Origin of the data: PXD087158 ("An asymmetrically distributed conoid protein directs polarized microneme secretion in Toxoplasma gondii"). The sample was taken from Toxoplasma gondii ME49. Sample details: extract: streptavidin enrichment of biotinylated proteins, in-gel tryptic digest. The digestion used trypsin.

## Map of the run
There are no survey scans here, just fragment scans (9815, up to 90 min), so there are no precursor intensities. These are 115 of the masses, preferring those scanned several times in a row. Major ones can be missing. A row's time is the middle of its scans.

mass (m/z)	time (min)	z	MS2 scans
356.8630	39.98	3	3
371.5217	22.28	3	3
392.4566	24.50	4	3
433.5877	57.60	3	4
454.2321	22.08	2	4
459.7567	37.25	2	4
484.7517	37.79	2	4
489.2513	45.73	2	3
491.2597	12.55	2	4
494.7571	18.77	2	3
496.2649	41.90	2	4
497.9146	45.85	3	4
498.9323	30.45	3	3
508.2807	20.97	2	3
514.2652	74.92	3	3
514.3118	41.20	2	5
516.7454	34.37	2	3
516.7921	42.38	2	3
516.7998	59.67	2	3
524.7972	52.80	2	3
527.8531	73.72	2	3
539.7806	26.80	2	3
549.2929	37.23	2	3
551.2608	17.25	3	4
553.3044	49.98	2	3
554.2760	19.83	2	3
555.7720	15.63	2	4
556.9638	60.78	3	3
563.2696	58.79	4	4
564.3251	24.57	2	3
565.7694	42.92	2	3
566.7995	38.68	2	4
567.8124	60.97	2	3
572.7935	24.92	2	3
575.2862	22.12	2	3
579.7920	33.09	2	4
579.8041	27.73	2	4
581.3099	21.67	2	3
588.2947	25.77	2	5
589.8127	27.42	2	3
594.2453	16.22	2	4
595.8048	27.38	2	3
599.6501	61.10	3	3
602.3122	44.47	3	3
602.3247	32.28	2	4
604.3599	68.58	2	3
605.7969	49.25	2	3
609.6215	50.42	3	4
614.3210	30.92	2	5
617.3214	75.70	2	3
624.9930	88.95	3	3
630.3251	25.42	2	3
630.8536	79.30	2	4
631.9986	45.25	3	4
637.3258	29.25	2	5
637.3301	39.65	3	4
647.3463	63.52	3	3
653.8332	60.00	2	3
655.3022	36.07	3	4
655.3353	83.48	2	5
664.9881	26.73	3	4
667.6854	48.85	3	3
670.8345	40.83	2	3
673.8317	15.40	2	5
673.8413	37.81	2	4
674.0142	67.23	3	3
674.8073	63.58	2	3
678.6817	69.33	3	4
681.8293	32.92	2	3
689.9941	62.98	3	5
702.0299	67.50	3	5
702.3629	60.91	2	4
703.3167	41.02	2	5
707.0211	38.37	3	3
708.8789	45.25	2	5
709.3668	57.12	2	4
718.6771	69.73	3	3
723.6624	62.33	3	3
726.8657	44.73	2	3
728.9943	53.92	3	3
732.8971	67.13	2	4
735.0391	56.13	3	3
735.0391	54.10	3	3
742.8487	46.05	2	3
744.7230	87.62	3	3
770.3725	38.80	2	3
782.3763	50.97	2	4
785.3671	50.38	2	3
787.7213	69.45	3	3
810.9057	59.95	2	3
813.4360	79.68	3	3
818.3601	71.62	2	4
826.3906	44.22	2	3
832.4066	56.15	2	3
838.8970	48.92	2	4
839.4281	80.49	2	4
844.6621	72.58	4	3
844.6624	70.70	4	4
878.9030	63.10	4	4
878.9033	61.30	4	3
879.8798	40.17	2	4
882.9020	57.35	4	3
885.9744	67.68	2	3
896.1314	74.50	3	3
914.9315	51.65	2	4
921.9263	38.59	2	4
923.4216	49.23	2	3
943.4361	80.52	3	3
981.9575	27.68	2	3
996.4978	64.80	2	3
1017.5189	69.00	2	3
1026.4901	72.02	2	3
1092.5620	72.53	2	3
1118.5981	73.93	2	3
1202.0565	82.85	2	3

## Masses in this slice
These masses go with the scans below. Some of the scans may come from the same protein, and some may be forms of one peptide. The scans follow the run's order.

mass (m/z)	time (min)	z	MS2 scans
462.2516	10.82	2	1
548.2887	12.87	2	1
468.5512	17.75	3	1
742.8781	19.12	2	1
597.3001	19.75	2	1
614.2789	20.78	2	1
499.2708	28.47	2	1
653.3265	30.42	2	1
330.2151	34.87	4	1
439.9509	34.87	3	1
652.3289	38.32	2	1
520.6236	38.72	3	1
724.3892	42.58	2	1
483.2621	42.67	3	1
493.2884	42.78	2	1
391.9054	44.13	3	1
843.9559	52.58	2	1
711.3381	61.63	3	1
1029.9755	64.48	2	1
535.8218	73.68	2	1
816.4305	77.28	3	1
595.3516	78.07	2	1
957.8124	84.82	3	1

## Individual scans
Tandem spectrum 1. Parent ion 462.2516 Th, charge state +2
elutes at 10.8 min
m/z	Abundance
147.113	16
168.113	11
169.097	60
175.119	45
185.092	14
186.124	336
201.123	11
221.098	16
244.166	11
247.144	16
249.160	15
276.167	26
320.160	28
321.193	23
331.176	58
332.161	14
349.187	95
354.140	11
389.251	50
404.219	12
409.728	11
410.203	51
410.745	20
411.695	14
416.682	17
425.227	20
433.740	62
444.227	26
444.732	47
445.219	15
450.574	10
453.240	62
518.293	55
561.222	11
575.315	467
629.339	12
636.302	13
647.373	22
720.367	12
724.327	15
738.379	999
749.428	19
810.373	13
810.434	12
Possible sequences:
1) GKYGEITR (confidence 0.99)
From: Ribosomal protein RPL9 (RPL9, A0A125YRM2)
Peak labels:
175.119 y1
276.167 y2
389.251 y3
518.293 y4
575.315 y5
738.379 y6
433.740 y7++
186.124 b2
349.187 b3
720.367 y6-H2O
425.227 y7-NH3++
168.113 b2-H2O
169.097 b2-NH3
331.176 b3-H2O
332.161 b3-NH3
321.193 a3

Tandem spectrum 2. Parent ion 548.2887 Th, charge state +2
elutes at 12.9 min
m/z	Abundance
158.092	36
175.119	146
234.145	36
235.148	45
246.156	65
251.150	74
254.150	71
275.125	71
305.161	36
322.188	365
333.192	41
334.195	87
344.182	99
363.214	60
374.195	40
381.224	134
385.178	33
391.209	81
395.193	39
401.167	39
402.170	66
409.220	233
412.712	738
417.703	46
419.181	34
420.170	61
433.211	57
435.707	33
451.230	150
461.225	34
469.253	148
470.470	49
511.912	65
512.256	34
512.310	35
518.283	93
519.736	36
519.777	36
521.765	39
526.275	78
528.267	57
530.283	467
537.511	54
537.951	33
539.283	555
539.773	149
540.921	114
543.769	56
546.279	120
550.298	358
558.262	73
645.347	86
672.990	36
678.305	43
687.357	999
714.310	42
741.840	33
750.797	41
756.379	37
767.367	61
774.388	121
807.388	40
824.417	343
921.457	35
Possible sequences:
1) GTLHHVEFR (confidence 0.99)
From: VOC domain-containing protein (TGME49_205130, S8F2M0)
Peak labels:
175.119 y1
322.188 y2
451.230 y3
550.298 y4
687.357 y5
344.182 y5++
824.417 y6
412.712 y6++
469.253 y7++
519.777 y8++
409.220 b4
546.279 b5
645.347 b6
774.388 b7
921.457 b8
158.092 y1-NH3
305.161 y2-NH3
807.388 y6-NH3
254.150 b3-H2O
391.209 b4-H2O
528.267 b5-H2O
756.379 b7-H2O
381.224 a4
518.283 a5
539.283 parent-H2O++
539.773 parent-NH3++
251.150 internal LH
275.125 internal HH
374.195 internal HHV

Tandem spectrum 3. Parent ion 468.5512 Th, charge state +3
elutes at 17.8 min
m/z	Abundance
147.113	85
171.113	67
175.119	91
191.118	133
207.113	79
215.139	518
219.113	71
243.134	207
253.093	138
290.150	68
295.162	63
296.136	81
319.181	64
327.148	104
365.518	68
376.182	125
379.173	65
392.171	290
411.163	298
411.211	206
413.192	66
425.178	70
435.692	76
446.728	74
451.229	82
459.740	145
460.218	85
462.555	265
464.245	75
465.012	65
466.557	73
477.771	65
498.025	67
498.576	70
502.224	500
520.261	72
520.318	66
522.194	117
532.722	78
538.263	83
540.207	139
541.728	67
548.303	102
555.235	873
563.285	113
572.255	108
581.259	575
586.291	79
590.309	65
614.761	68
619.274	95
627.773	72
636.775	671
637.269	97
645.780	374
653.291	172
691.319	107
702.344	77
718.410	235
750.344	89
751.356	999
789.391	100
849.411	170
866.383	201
Possible sequences:
1) LEGTHDPVYGC[+57.0215]R (confidence 0.99)
From: VOC domain-containing protein (TGME49_205130, S8F2M0)
Peak labels:
175.119 y1
392.171 y3
555.235 y4
751.356 y6
376.182 y6++
866.383 y7
502.224 y8++
581.259 y10++
645.780 y11++
243.134 b2
538.263 b5
653.291 b6
327.148 b6++
750.344 b7
849.411 b8
425.178 y7-NH3++
572.255 y10-H2O++
636.775 y11-H2O++
215.139 a2
253.093 internal HD
296.136 internal GTH
411.163 internal GTHD

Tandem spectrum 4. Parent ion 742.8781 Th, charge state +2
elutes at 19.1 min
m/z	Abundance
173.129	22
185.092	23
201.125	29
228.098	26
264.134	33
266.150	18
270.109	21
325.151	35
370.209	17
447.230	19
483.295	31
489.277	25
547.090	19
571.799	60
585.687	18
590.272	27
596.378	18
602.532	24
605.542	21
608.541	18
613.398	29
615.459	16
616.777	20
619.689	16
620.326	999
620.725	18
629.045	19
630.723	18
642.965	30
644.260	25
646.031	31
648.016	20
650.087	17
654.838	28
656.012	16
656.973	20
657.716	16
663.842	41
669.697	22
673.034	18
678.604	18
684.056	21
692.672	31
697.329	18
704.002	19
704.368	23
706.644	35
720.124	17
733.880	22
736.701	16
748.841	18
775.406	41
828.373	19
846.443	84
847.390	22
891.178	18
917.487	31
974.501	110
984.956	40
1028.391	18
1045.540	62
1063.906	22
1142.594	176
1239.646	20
Possible sequences:
1) ASSPPAGAAASQSLNR (confidence 0.99)
From: CW-type Zinc Finger protein (TGME49_221200, S8GJC2)
Peak labels:
489.277 y4
704.368 y6
775.406 y7
846.443 y8
917.487 y9
974.501 y10
1045.540 y11
1142.594 y12
571.799 y12++
1239.646 y13
620.326 y13++
663.842 y14++
654.838 y14-H2O++
228.098 b3-H2O
325.151 b4-H2O
173.129 internal SL-CO
185.092 internal SP
201.125 internal SL
266.150 internal PPA

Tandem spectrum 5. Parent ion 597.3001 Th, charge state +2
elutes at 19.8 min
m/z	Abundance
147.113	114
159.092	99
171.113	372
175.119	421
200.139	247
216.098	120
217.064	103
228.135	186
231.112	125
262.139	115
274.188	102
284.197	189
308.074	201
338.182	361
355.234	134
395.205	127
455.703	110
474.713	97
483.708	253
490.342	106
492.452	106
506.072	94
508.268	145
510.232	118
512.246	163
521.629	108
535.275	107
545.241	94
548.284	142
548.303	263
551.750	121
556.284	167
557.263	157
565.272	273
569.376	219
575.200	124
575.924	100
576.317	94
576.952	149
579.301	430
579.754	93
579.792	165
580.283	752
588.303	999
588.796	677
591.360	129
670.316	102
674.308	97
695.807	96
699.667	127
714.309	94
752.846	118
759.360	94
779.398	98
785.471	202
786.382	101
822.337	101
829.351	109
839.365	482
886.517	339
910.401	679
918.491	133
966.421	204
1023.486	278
Possible sequences:
1) VAIANQSGDYR (confidence 0.99)
From: Uncharacterized protein (TGME49_315750, S8EX86)
Peak labels:
175.119 y1
338.182 y2
510.232 y4
839.365 y7
910.401 y8
455.703 y8++
1023.486 y9
512.246 y9++
171.113 b2
284.197 b3
355.234 b4
822.337 y7-NH3

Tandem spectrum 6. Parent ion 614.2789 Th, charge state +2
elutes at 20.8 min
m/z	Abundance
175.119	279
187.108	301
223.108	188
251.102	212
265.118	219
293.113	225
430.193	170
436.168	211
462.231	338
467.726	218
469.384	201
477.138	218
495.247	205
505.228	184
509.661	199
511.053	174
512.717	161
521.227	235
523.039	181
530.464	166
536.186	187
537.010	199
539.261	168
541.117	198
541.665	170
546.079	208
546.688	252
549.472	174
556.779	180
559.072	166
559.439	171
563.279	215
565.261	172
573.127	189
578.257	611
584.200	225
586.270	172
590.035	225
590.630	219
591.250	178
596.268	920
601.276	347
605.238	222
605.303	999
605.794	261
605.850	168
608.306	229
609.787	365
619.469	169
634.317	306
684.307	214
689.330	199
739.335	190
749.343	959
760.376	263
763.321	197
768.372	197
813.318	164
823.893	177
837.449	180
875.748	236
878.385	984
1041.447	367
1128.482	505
Possible sequences:
1) VSYEDATEASR (confidence 0.99)
From: Uncharacterized protein (TGME49_216780, S8EQB5)
Peak labels:
175.119 y1
462.231 y4
563.279 y5
634.317 y6
749.343 y7
878.385 y8
1041.447 y9
521.227 y9++
1128.482 y10
187.108 b2
512.717 y9-NH3++

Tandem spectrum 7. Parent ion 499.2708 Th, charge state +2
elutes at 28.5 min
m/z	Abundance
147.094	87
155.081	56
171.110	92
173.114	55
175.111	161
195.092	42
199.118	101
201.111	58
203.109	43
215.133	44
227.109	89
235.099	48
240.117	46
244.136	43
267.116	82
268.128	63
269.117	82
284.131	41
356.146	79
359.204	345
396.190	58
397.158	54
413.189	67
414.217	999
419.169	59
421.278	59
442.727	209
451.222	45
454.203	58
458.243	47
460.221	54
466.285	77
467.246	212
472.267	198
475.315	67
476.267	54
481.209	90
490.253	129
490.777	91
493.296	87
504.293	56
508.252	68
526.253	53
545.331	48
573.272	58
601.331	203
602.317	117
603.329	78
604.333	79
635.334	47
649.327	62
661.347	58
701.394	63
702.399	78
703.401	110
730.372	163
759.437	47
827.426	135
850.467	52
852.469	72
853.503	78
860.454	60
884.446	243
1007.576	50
Possible sequences:
1) LGPEEIPSR (confidence 0.99)
From: Tryptophan--tRNA ligase, cytoplasmic (TGME49_288360, A0A125YPR4)
Peak labels:
359.204 y3
601.331 y5
730.372 y6
827.426 y7
414.217 y7++
884.446 y8
442.727 y8++
171.110 b2
526.253 b5
356.146 internal PEE

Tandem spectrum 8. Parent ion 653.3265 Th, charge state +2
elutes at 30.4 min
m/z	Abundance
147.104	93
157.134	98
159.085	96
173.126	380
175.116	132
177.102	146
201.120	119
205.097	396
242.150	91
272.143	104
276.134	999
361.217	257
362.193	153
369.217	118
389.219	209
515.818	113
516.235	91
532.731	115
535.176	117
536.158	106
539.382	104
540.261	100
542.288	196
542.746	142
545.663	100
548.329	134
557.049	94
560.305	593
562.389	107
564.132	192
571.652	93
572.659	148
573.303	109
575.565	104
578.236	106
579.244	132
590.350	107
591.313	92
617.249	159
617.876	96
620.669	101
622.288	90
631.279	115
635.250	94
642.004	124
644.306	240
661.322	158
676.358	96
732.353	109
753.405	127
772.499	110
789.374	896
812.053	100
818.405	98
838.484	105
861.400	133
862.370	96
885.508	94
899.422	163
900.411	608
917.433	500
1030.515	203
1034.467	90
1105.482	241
Possible sequences:
1) GFAIQGGDPTGTGK (confidence 0.90)
From: Peptidyl-prolyl cis-trans isomerase (TGME49_289250, A0A125YZ79)
Peak labels:
560.305 y6
732.353 y8
789.374 y9
917.433 y10
1030.515 y11
205.097 b2
276.134 b3
389.219 b4
542.288 y6-H2O
899.422 y10-H2O
900.411 y10-NH3
177.102 a2
242.150 internal IQ

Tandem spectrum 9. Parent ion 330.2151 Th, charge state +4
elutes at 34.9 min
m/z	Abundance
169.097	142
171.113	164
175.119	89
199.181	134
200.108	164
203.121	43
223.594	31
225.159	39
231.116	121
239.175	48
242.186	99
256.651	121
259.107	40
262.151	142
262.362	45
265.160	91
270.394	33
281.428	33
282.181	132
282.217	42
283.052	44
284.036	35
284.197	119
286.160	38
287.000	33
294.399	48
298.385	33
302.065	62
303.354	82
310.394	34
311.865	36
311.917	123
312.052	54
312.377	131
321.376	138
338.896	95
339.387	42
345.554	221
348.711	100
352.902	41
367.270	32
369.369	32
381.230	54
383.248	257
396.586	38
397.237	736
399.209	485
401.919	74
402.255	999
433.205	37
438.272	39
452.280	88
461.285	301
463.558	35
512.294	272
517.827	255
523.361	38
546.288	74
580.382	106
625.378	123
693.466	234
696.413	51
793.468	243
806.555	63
Possible sequences:
1) LGLLKPALIHSR (confidence 0.99)
From: Tryptophan--tRNA ligase, cytoplasmic (TGME49_288360, A0A125YPR4)
Peak labels:
175.119 y1
262.151 y2
399.209 y3
200.108 y3++
512.294 y4
256.651 y4++
625.378 y5
696.413 y6
348.711 y6++
793.468 y7
397.237 y7++
265.160 y7+++
461.285 y8++
517.827 y9++
345.554 y9+++
383.248 y10+++
402.255 y11+++
171.113 b2
284.197 b3
693.466 b7
806.555 b8
352.902 b10+++
452.280 y8-H2O++
169.097 internal PA
242.186 internal LK
282.181 internal PAL

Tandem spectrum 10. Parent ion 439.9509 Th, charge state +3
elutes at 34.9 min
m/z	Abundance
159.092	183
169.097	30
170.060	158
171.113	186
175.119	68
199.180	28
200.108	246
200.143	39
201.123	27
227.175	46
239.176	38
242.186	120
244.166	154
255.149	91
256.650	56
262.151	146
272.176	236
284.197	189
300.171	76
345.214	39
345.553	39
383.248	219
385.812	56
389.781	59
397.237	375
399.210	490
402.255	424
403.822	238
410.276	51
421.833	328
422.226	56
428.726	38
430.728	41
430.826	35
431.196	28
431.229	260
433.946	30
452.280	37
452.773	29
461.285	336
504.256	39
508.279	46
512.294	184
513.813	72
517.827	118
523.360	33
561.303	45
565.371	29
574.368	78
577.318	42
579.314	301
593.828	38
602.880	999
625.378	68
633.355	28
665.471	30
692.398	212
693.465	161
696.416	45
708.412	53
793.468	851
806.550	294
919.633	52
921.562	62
Same neutral mass as scan 9, in a different charge state and at about the same time. The peaks in common include scan 9's y6, y7, y7++, y8++, y9++, y9+++, y10+++ and y11+++.
Possible sequences:
1) LGLLKPALIHSR (confidence 0.99)
From: Tryptophan--tRNA ligase, cytoplasmic (TGME49_288360, A0A125YPR4)
Peak labels:
175.119 y1
262.151 y2
399.210 y3
200.108 y3++
512.294 y4
256.650 y4++
625.378 y5
696.416 y6
793.468 y7
397.237 y7++
921.562 y8
461.285 y8++
517.827 y9++
345.553 y9+++
574.368 y10++
383.248 y10+++
602.880 y11++
402.255 y11+++
171.113 b2
284.197 b3
693.465 b7
806.550 b8
919.633 b9
452.280 y8-H2O++
452.773 y8-NH3++
665.471 a7
433.946 parent-H2O+++
169.097 internal PA
199.180 internal LL-CO
227.175 internal LL
242.186 internal LK
410.276 internal LKPA

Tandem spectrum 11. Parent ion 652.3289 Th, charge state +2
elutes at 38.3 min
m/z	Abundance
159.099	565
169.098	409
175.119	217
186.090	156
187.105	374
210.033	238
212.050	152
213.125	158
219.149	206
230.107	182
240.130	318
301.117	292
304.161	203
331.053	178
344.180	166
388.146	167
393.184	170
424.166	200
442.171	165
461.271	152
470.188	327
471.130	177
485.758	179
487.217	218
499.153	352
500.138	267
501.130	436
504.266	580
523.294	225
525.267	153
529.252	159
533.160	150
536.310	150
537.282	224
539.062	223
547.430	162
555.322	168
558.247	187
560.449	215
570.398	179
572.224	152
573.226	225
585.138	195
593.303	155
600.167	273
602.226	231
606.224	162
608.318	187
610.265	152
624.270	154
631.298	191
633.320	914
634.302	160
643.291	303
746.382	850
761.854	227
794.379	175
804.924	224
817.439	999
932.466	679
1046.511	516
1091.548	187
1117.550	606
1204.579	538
Possible sequences:
1) VSANDALETVER (confidence 0.99)
From: VOC domain-containing protein (TGME49_205130, S8F2M0)
Peak labels:
175.119 y1
304.161 y2
633.320 y5
817.439 y7
932.466 y8
1046.511 y9
1117.550 y10
1204.579 y11
187.105 b2
487.217 b5
558.247 b6
169.098 b2-H2O
470.188 b5-NH3
344.180 internal LET
388.146 internal SAND

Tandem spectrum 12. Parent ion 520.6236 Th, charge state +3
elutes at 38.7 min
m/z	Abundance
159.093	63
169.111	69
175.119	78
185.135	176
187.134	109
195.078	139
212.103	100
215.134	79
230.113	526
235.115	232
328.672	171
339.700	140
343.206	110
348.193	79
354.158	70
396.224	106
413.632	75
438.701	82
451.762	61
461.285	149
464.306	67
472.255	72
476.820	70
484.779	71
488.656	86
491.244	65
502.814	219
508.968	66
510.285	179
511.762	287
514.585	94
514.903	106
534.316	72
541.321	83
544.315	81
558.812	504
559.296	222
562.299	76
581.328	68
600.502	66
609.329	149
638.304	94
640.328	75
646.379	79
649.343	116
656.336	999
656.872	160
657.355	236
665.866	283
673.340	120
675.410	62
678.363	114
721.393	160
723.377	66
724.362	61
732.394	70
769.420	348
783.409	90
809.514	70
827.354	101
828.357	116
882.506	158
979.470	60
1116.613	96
Possible sequences:
1) TQLTPHLLPSEAPR (confidence 0.99)
From: CW-type Zinc Finger protein (TGME49_221200, S8GJC2)
Peak labels:
175.119 y1
343.206 y3
472.255 y4
656.336 y6
328.672 y6++
769.420 y7
882.506 y8
510.285 y9++
1116.613 y10
558.812 y10++
230.113 b2
678.363 b6
396.224 b7++
609.329 b11++
656.872 y12-H2O++
721.393 y13-NH3++
212.103 b2-H2O
461.285 internal PHLL

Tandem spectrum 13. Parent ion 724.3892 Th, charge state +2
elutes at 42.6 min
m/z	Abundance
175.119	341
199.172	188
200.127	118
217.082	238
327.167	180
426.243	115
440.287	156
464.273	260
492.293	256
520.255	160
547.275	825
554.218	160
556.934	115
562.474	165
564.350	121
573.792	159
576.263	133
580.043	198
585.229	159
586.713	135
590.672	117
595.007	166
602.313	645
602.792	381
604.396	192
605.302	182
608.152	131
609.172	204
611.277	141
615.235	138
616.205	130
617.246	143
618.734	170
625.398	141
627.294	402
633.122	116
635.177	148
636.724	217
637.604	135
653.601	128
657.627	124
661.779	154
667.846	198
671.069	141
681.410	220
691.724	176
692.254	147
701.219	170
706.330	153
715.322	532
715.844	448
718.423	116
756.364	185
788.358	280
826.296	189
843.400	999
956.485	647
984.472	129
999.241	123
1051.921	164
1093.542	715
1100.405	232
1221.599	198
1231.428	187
Possible sequences:
1) ILQHLSEYAFAR (confidence 0.99)
From: VOC domain-containing protein (TGME49_205130, S8F2M0)
Peak labels:
175.119 y1
756.364 y6
843.400 y7
956.485 y8
1093.542 y9
547.275 y9++
1221.599 y10
667.846 y11++
492.293 b4
602.792 y10-NH3++

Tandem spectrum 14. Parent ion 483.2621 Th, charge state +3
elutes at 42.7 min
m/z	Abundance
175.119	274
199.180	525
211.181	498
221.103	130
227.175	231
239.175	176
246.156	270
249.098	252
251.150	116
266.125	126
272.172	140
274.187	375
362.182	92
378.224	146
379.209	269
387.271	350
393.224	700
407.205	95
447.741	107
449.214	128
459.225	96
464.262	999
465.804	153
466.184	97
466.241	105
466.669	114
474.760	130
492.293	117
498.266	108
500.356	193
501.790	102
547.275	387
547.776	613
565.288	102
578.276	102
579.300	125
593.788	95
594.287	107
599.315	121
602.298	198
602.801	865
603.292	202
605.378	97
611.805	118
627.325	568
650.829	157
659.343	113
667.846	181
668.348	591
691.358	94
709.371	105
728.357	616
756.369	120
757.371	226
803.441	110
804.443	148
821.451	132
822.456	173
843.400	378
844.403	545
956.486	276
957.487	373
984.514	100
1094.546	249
Same neutral mass as scan 13, in a different charge state and at about the same time. The peaks in common include scan 13's b4, y1, y6, y7, y8, y9++ and y11++.
Possible sequences:
1) ILQHLSEYAFAR (confidence 0.99)
From: VOC domain-containing protein (TGME49_205130, S8F2M0)
Peak labels:
175.119 y1
246.156 y2
393.224 y3
464.262 y4
627.325 y5
756.369 y6
843.400 y7
956.486 y8
547.275 y9++
667.846 y11++
227.175 b2
492.293 b4
605.378 b5
821.451 b7
984.514 b8
602.298 y10-H2O++
803.441 b7-H2O
199.180 a2
251.150 internal HL
266.125 internal QH
379.209 internal LQH
466.241 internal QHLS

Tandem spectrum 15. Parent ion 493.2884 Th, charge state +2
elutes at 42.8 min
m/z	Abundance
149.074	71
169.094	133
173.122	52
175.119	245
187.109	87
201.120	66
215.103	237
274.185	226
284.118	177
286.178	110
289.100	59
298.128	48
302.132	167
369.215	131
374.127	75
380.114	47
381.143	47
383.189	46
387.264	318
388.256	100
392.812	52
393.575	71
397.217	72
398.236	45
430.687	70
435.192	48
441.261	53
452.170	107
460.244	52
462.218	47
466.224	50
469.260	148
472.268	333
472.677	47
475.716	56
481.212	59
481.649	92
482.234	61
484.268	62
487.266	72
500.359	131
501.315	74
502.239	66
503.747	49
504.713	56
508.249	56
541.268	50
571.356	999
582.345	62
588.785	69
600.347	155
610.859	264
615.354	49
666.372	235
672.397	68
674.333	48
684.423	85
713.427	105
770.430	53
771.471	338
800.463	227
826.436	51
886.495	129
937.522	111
Possible sequences:
1) VDSLPSLVR (confidence 0.99)
From: VOC domain-containing protein (TGME49_205130, S8F2M0)
Peak labels:
175.119 y1
274.185 y2
387.264 y3
571.356 y5
286.178 y5++
771.471 y7
886.495 y8
215.103 b2
302.132 b3
187.109 a2

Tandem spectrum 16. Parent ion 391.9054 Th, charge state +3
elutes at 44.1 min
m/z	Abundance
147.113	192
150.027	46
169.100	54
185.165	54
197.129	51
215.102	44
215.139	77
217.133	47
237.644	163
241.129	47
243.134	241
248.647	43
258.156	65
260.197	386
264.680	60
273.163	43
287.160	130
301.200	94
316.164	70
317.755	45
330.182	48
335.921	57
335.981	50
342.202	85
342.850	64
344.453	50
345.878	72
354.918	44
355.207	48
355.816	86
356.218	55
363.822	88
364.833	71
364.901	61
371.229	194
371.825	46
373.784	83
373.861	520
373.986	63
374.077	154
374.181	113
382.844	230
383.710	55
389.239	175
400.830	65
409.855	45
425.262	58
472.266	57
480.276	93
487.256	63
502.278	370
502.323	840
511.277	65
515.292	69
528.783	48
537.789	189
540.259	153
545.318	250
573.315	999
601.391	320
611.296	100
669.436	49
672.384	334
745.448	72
Possible sequences:
1) TRPFAVLELK (confidence 0.99)
From: CW-type Zinc Finger protein (TGME49_221200, S8GJC2)
Peak labels:
147.113 y1
260.197 y2
389.239 y3
502.323 y4
601.391 y5
301.200 y5++
258.156 b2
355.207 b3
502.278 b4
573.315 b5
287.160 b5++
672.384 b6
371.229 y3-H2O
241.129 b2-NH3
169.100 b3-H2O++
545.318 a5
215.139 internal LE-CO
243.134 internal LE
316.164 internal PFA
342.202 internal VLE
356.218 internal LEL
472.266 internal RPFA

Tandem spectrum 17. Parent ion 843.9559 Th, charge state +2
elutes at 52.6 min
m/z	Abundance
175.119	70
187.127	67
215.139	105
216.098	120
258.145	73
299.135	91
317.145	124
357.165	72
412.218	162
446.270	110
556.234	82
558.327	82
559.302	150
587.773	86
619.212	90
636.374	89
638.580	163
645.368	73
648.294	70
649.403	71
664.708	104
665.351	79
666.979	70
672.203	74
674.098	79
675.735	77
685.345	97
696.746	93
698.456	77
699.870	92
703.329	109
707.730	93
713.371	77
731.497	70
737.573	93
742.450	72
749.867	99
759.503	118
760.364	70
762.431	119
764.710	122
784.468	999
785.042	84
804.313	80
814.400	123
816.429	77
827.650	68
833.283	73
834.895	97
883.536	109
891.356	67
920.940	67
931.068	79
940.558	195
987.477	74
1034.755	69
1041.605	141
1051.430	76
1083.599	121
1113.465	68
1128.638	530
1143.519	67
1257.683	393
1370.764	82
Possible sequences:
1) SQTLESTGVPQLSLAR (confidence 0.99)
From: Uncharacterized protein (TGME49_315750, S8EX86)
Peak labels:
175.119 y1
446.270 y4
784.468 y7
883.536 y8
940.558 y9
1041.605 y10
1128.638 y11
1257.683 y12
1370.764 y13
216.098 b2
317.145 b3
299.135 b3-H2O
412.218 b4-H2O
215.139 internal TL
258.145 internal TGV

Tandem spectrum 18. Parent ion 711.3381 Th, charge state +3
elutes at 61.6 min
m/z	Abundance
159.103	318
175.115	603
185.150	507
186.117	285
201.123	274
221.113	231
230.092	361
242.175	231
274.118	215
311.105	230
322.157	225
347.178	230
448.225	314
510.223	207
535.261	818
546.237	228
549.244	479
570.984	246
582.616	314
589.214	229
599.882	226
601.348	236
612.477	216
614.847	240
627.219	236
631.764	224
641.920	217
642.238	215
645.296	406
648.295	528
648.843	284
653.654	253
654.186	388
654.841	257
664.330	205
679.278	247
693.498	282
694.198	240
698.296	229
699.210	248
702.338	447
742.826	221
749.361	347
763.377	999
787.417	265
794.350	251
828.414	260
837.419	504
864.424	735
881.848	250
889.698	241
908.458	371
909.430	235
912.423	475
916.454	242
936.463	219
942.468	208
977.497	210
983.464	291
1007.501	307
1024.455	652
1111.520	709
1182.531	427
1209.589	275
Possible sequences:
1) LKVEMWYGTC[+57.0215]TDLSC[+57.0215]IR (confidence 0.99)
From: Ribosomal protein RPL9 (RPL9, A0A125YRM2)
Peak labels:
448.225 y3
535.261 y4
763.377 y6
864.424 y7
1024.455 y8
1182.531 y10
601.348 b5
787.417 b6
1007.501 b8
742.826 b12++
546.237 internal VEMW

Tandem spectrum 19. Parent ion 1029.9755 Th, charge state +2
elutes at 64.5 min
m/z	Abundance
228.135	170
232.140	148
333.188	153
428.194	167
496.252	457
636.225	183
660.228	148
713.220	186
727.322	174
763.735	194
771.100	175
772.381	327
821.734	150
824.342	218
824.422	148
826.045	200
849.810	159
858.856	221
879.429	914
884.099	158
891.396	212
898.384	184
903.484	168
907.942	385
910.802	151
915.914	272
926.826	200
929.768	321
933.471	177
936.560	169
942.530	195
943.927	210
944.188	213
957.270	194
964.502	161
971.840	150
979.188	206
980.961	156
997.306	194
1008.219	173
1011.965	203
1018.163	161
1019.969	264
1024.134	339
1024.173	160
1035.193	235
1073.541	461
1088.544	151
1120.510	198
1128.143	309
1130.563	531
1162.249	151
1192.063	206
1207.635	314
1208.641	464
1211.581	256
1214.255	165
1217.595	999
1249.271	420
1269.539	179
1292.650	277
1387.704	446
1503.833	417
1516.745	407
Possible sequences:
1) EDGPGSEGLSGPGFYLYTGR (confidence 0.99)
From: Tryptophan--tRNA ligase, cytoplasmic (TGME49_288360, A0A125YPR4)
Peak labels:
232.140 y2
333.188 y3
496.252 y4
1073.541 y9
1130.563 y10
1217.595 y11
1387.704 y13
1516.745 y14
879.429 y17++
907.942 y18++
824.342 b9-H2O
1269.539 b14-H2O

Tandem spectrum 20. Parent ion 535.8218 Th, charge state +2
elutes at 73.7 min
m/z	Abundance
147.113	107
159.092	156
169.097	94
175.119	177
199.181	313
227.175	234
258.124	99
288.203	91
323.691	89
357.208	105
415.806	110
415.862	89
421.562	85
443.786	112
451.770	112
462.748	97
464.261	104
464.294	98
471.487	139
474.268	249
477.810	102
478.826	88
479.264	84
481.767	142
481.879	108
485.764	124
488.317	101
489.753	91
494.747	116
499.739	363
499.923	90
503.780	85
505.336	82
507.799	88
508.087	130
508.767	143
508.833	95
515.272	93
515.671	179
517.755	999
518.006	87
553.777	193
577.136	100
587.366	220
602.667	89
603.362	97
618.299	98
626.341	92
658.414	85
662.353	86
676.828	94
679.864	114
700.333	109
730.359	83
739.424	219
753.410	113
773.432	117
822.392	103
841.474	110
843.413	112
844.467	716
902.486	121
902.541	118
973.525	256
Possible sequences:
1) LLAWLDAIR (confidence 0.98)
From: Proteasome activator Blm10 mid region domain-containing protein (TGME49_242890, S8GF32)
Peak labels:
175.119 y1
288.203 y2
474.268 y4
773.432 y6
844.467 y7
227.175 b2
199.181 a2
159.092 W immonium

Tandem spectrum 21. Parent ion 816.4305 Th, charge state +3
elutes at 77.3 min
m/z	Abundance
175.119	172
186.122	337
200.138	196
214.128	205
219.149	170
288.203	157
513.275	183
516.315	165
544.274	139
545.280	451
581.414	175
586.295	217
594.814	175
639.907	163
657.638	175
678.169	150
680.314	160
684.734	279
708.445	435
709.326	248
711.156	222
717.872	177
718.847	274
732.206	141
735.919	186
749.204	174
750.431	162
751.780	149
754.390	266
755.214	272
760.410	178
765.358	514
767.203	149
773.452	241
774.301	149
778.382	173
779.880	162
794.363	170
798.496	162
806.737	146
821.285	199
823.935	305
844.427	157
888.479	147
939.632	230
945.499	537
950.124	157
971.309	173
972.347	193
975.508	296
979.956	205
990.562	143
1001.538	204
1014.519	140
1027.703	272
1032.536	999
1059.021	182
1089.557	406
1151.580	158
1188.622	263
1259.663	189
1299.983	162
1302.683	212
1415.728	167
Possible sequences:
1) FVYAHFPINVNISGN[+0.9840]GTVVEIR (confidence 0.99)
From: Ribosomal protein RPL9 (RPL9, A0A125YRM2)
Peak labels:
175.119 y1
288.203 y2
516.315 y4
773.452 y7
888.479 y8
945.499 y9
1032.536 y10
1259.663 y12
975.508 b8
1089.557 b9
545.280 b9++
1188.622 b10
594.814 b10++
1014.519 y10-H2O
586.295 b10-NH3++
219.149 a2

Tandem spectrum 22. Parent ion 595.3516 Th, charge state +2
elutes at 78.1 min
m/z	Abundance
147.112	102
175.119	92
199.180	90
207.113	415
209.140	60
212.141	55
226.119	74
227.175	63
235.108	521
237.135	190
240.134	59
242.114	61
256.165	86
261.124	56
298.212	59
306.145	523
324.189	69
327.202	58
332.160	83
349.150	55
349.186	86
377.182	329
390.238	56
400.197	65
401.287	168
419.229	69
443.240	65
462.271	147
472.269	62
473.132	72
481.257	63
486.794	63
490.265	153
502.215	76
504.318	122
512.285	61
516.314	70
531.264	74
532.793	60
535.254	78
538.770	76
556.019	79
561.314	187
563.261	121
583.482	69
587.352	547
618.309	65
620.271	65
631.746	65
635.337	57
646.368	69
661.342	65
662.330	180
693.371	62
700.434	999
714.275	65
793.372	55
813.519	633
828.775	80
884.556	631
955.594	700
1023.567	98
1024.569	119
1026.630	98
Possible sequences:
1) YAAAILADLLR (confidence 0.99)
From: Peptidase S15, putative (TGME49_218540, S8EN43)
Peak labels:
175.119 y1
401.287 y3
516.314 y4
587.352 y5
700.434 y6
813.519 y7
884.556 y8
955.594 y9
1026.630 y10
235.108 b2
306.145 b3
377.182 b4
490.265 b5
207.113 a2
349.186 a4
462.271 a5
199.180 internal IL-CO
227.175 internal IL
256.165 internal AAI
298.212 internal AIL
327.202 internal AAAI

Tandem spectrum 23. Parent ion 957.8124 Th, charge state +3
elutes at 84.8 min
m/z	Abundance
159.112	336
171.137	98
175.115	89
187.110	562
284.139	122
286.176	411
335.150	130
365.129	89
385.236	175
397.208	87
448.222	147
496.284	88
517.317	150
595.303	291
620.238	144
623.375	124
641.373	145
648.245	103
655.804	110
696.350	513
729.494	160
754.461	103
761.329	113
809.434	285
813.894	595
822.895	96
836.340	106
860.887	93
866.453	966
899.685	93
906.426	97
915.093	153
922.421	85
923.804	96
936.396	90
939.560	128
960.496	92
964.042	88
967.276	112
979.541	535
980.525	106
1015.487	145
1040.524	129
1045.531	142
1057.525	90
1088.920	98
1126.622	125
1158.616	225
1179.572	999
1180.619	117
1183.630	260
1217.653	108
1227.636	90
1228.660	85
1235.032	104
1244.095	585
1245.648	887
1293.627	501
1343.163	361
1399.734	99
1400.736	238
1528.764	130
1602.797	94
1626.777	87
Possible sequences:
1) SVVVEPYRDLSPGEC[+57.0215]GFLGLTFLC[+57.0215]R (confidence 0.99)
From: VOC domain-containing protein (TGME49_205130, S8F2M0)
Peak labels:
335.150 y2
595.303 y4
696.350 y5
809.434 y6
866.453 y7
979.541 y8
1183.630 y10
1626.777 y14
813.894 y14++
1179.572 y20++
1244.095 y21++
1293.627 y22++
1343.163 y23++
187.110 b2
286.176 b3
1045.531 b9
1158.616 b10
1245.648 b11
1399.734 b13
1528.764 b14
1227.636 b11-H2O
159.112 a2
1217.653 a11
365.129 internal C[+57.0215]GF
648.245 internal PGEC[+57.0215]GF

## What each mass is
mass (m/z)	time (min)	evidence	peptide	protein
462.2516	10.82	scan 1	GKYGEITR	RPL9
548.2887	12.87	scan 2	GTLHHVEFR	VOC domain-containing protein (S8F2M0)
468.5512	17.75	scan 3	LEGTHDPVYGC[+57.0215]R	VOC domain-containing protein (S8F2M0)
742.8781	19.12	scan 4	ASSPPAGAAASQSLNR	CW-type Zinc Finger protein (S8GJC2)
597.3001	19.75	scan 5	VAIANQSGDYR	Uncharacterized protein (S8EX86)
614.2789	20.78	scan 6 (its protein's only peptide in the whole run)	VSYEDATEASR	Uncharacterized protein (S8EQB5) (rests on one peptide)
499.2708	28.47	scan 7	LGPEEIPSR	Tryptophan--tRNA ligase, cytoplasmic (A0A125YPR4)
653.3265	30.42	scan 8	GFAIQGGDPTGTGK	Peptidyl-prolyl cis-trans isomerase (A0A125YZ79)
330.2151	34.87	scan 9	LGLLKPALIHSR	Tryptophan--tRNA ligase, cytoplasmic (A0A125YPR4)
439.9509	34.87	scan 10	LGLLKPALIHSR	Tryptophan--tRNA ligase, cytoplasmic (A0A125YPR4)
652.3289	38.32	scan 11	VSANDALETVER	VOC domain-containing protein (S8F2M0)
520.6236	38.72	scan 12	TQLTPHLLPSEAPR	CW-type Zinc Finger protein (S8GJC2)
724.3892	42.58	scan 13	ILQHLSEYAFAR	VOC domain-containing protein (S8F2M0)
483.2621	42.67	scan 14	ILQHLSEYAFAR	VOC domain-containing protein (S8F2M0)
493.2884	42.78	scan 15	VDSLPSLVR	VOC domain-containing protein (S8F2M0)
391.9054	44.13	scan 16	TRPFAVLELK	CW-type Zinc Finger protein (S8GJC2)
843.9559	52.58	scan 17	SQTLESTGVPQLSLAR	Uncharacterized protein (S8EX86)
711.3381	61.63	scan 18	LKVEMWYGTC[+57.0215]TDLSC[+57.0215]IR	RPL9
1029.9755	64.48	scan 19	EDGPGSEGLSGPGFYLYTGR	Tryptophan--tRNA ligase, cytoplasmic (A0A125YPR4)
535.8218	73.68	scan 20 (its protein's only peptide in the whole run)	LLAWLDAIR	Proteasome activator Blm10 mid region domain-containing protein (S8GF32) (rests on one peptide)
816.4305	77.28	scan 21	FVYAHFPINVNISGN[+0.9840]GTVVEIR	RPL9
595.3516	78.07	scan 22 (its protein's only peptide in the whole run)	YAAAILADLLR	Peptidase S15, putative (S8EN43) (rests on one peptide)
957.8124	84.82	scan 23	SVVVEPYRDLSPGEC[+57.0215]GFLGLTFLC[+57.0215]R	VOC domain-containing protein (S8F2M0)

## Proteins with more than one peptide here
- Scans 1, 18 and 21: 3 peptides of Ribosomal protein RPL9 (RPL9, A0A125YRM2). These scans cover residues 29-36, 54-70 and 93-114 of its 190 residues.
- Scans 2, 3, 11, 13, 14, 15 and 23: 6 peptides of VOC domain-containing protein (TGME49_205130, S8F2M0). These scans cover residues 4317-4325, 4398-4409, 4618-4629, 4657-4665, 4740-4764 and 4782-4793 of its 4817 residues.
- Scans 4, 12 and 16: 3 peptides of CW-type Zinc Finger protein (TGME49_221200, S8GJC2). These scans cover residues 492-505, 918-933 and 1210-1219 of its 2794 residues.
- Scans 5 and 17: 2 peptides of Uncharacterized protein (TGME49_315750, S8EX86). These scans cover residues 24-39 and 101-111 of its 231 residues.
- Scans 7, 9, 10 and 19: 3 peptides of Tryptophan--tRNA ligase, cytoplasmic (TGME49_288360, A0A125YPR4). These scans cover residues 253-261, 361-380 and 543-554 of its 689 residues.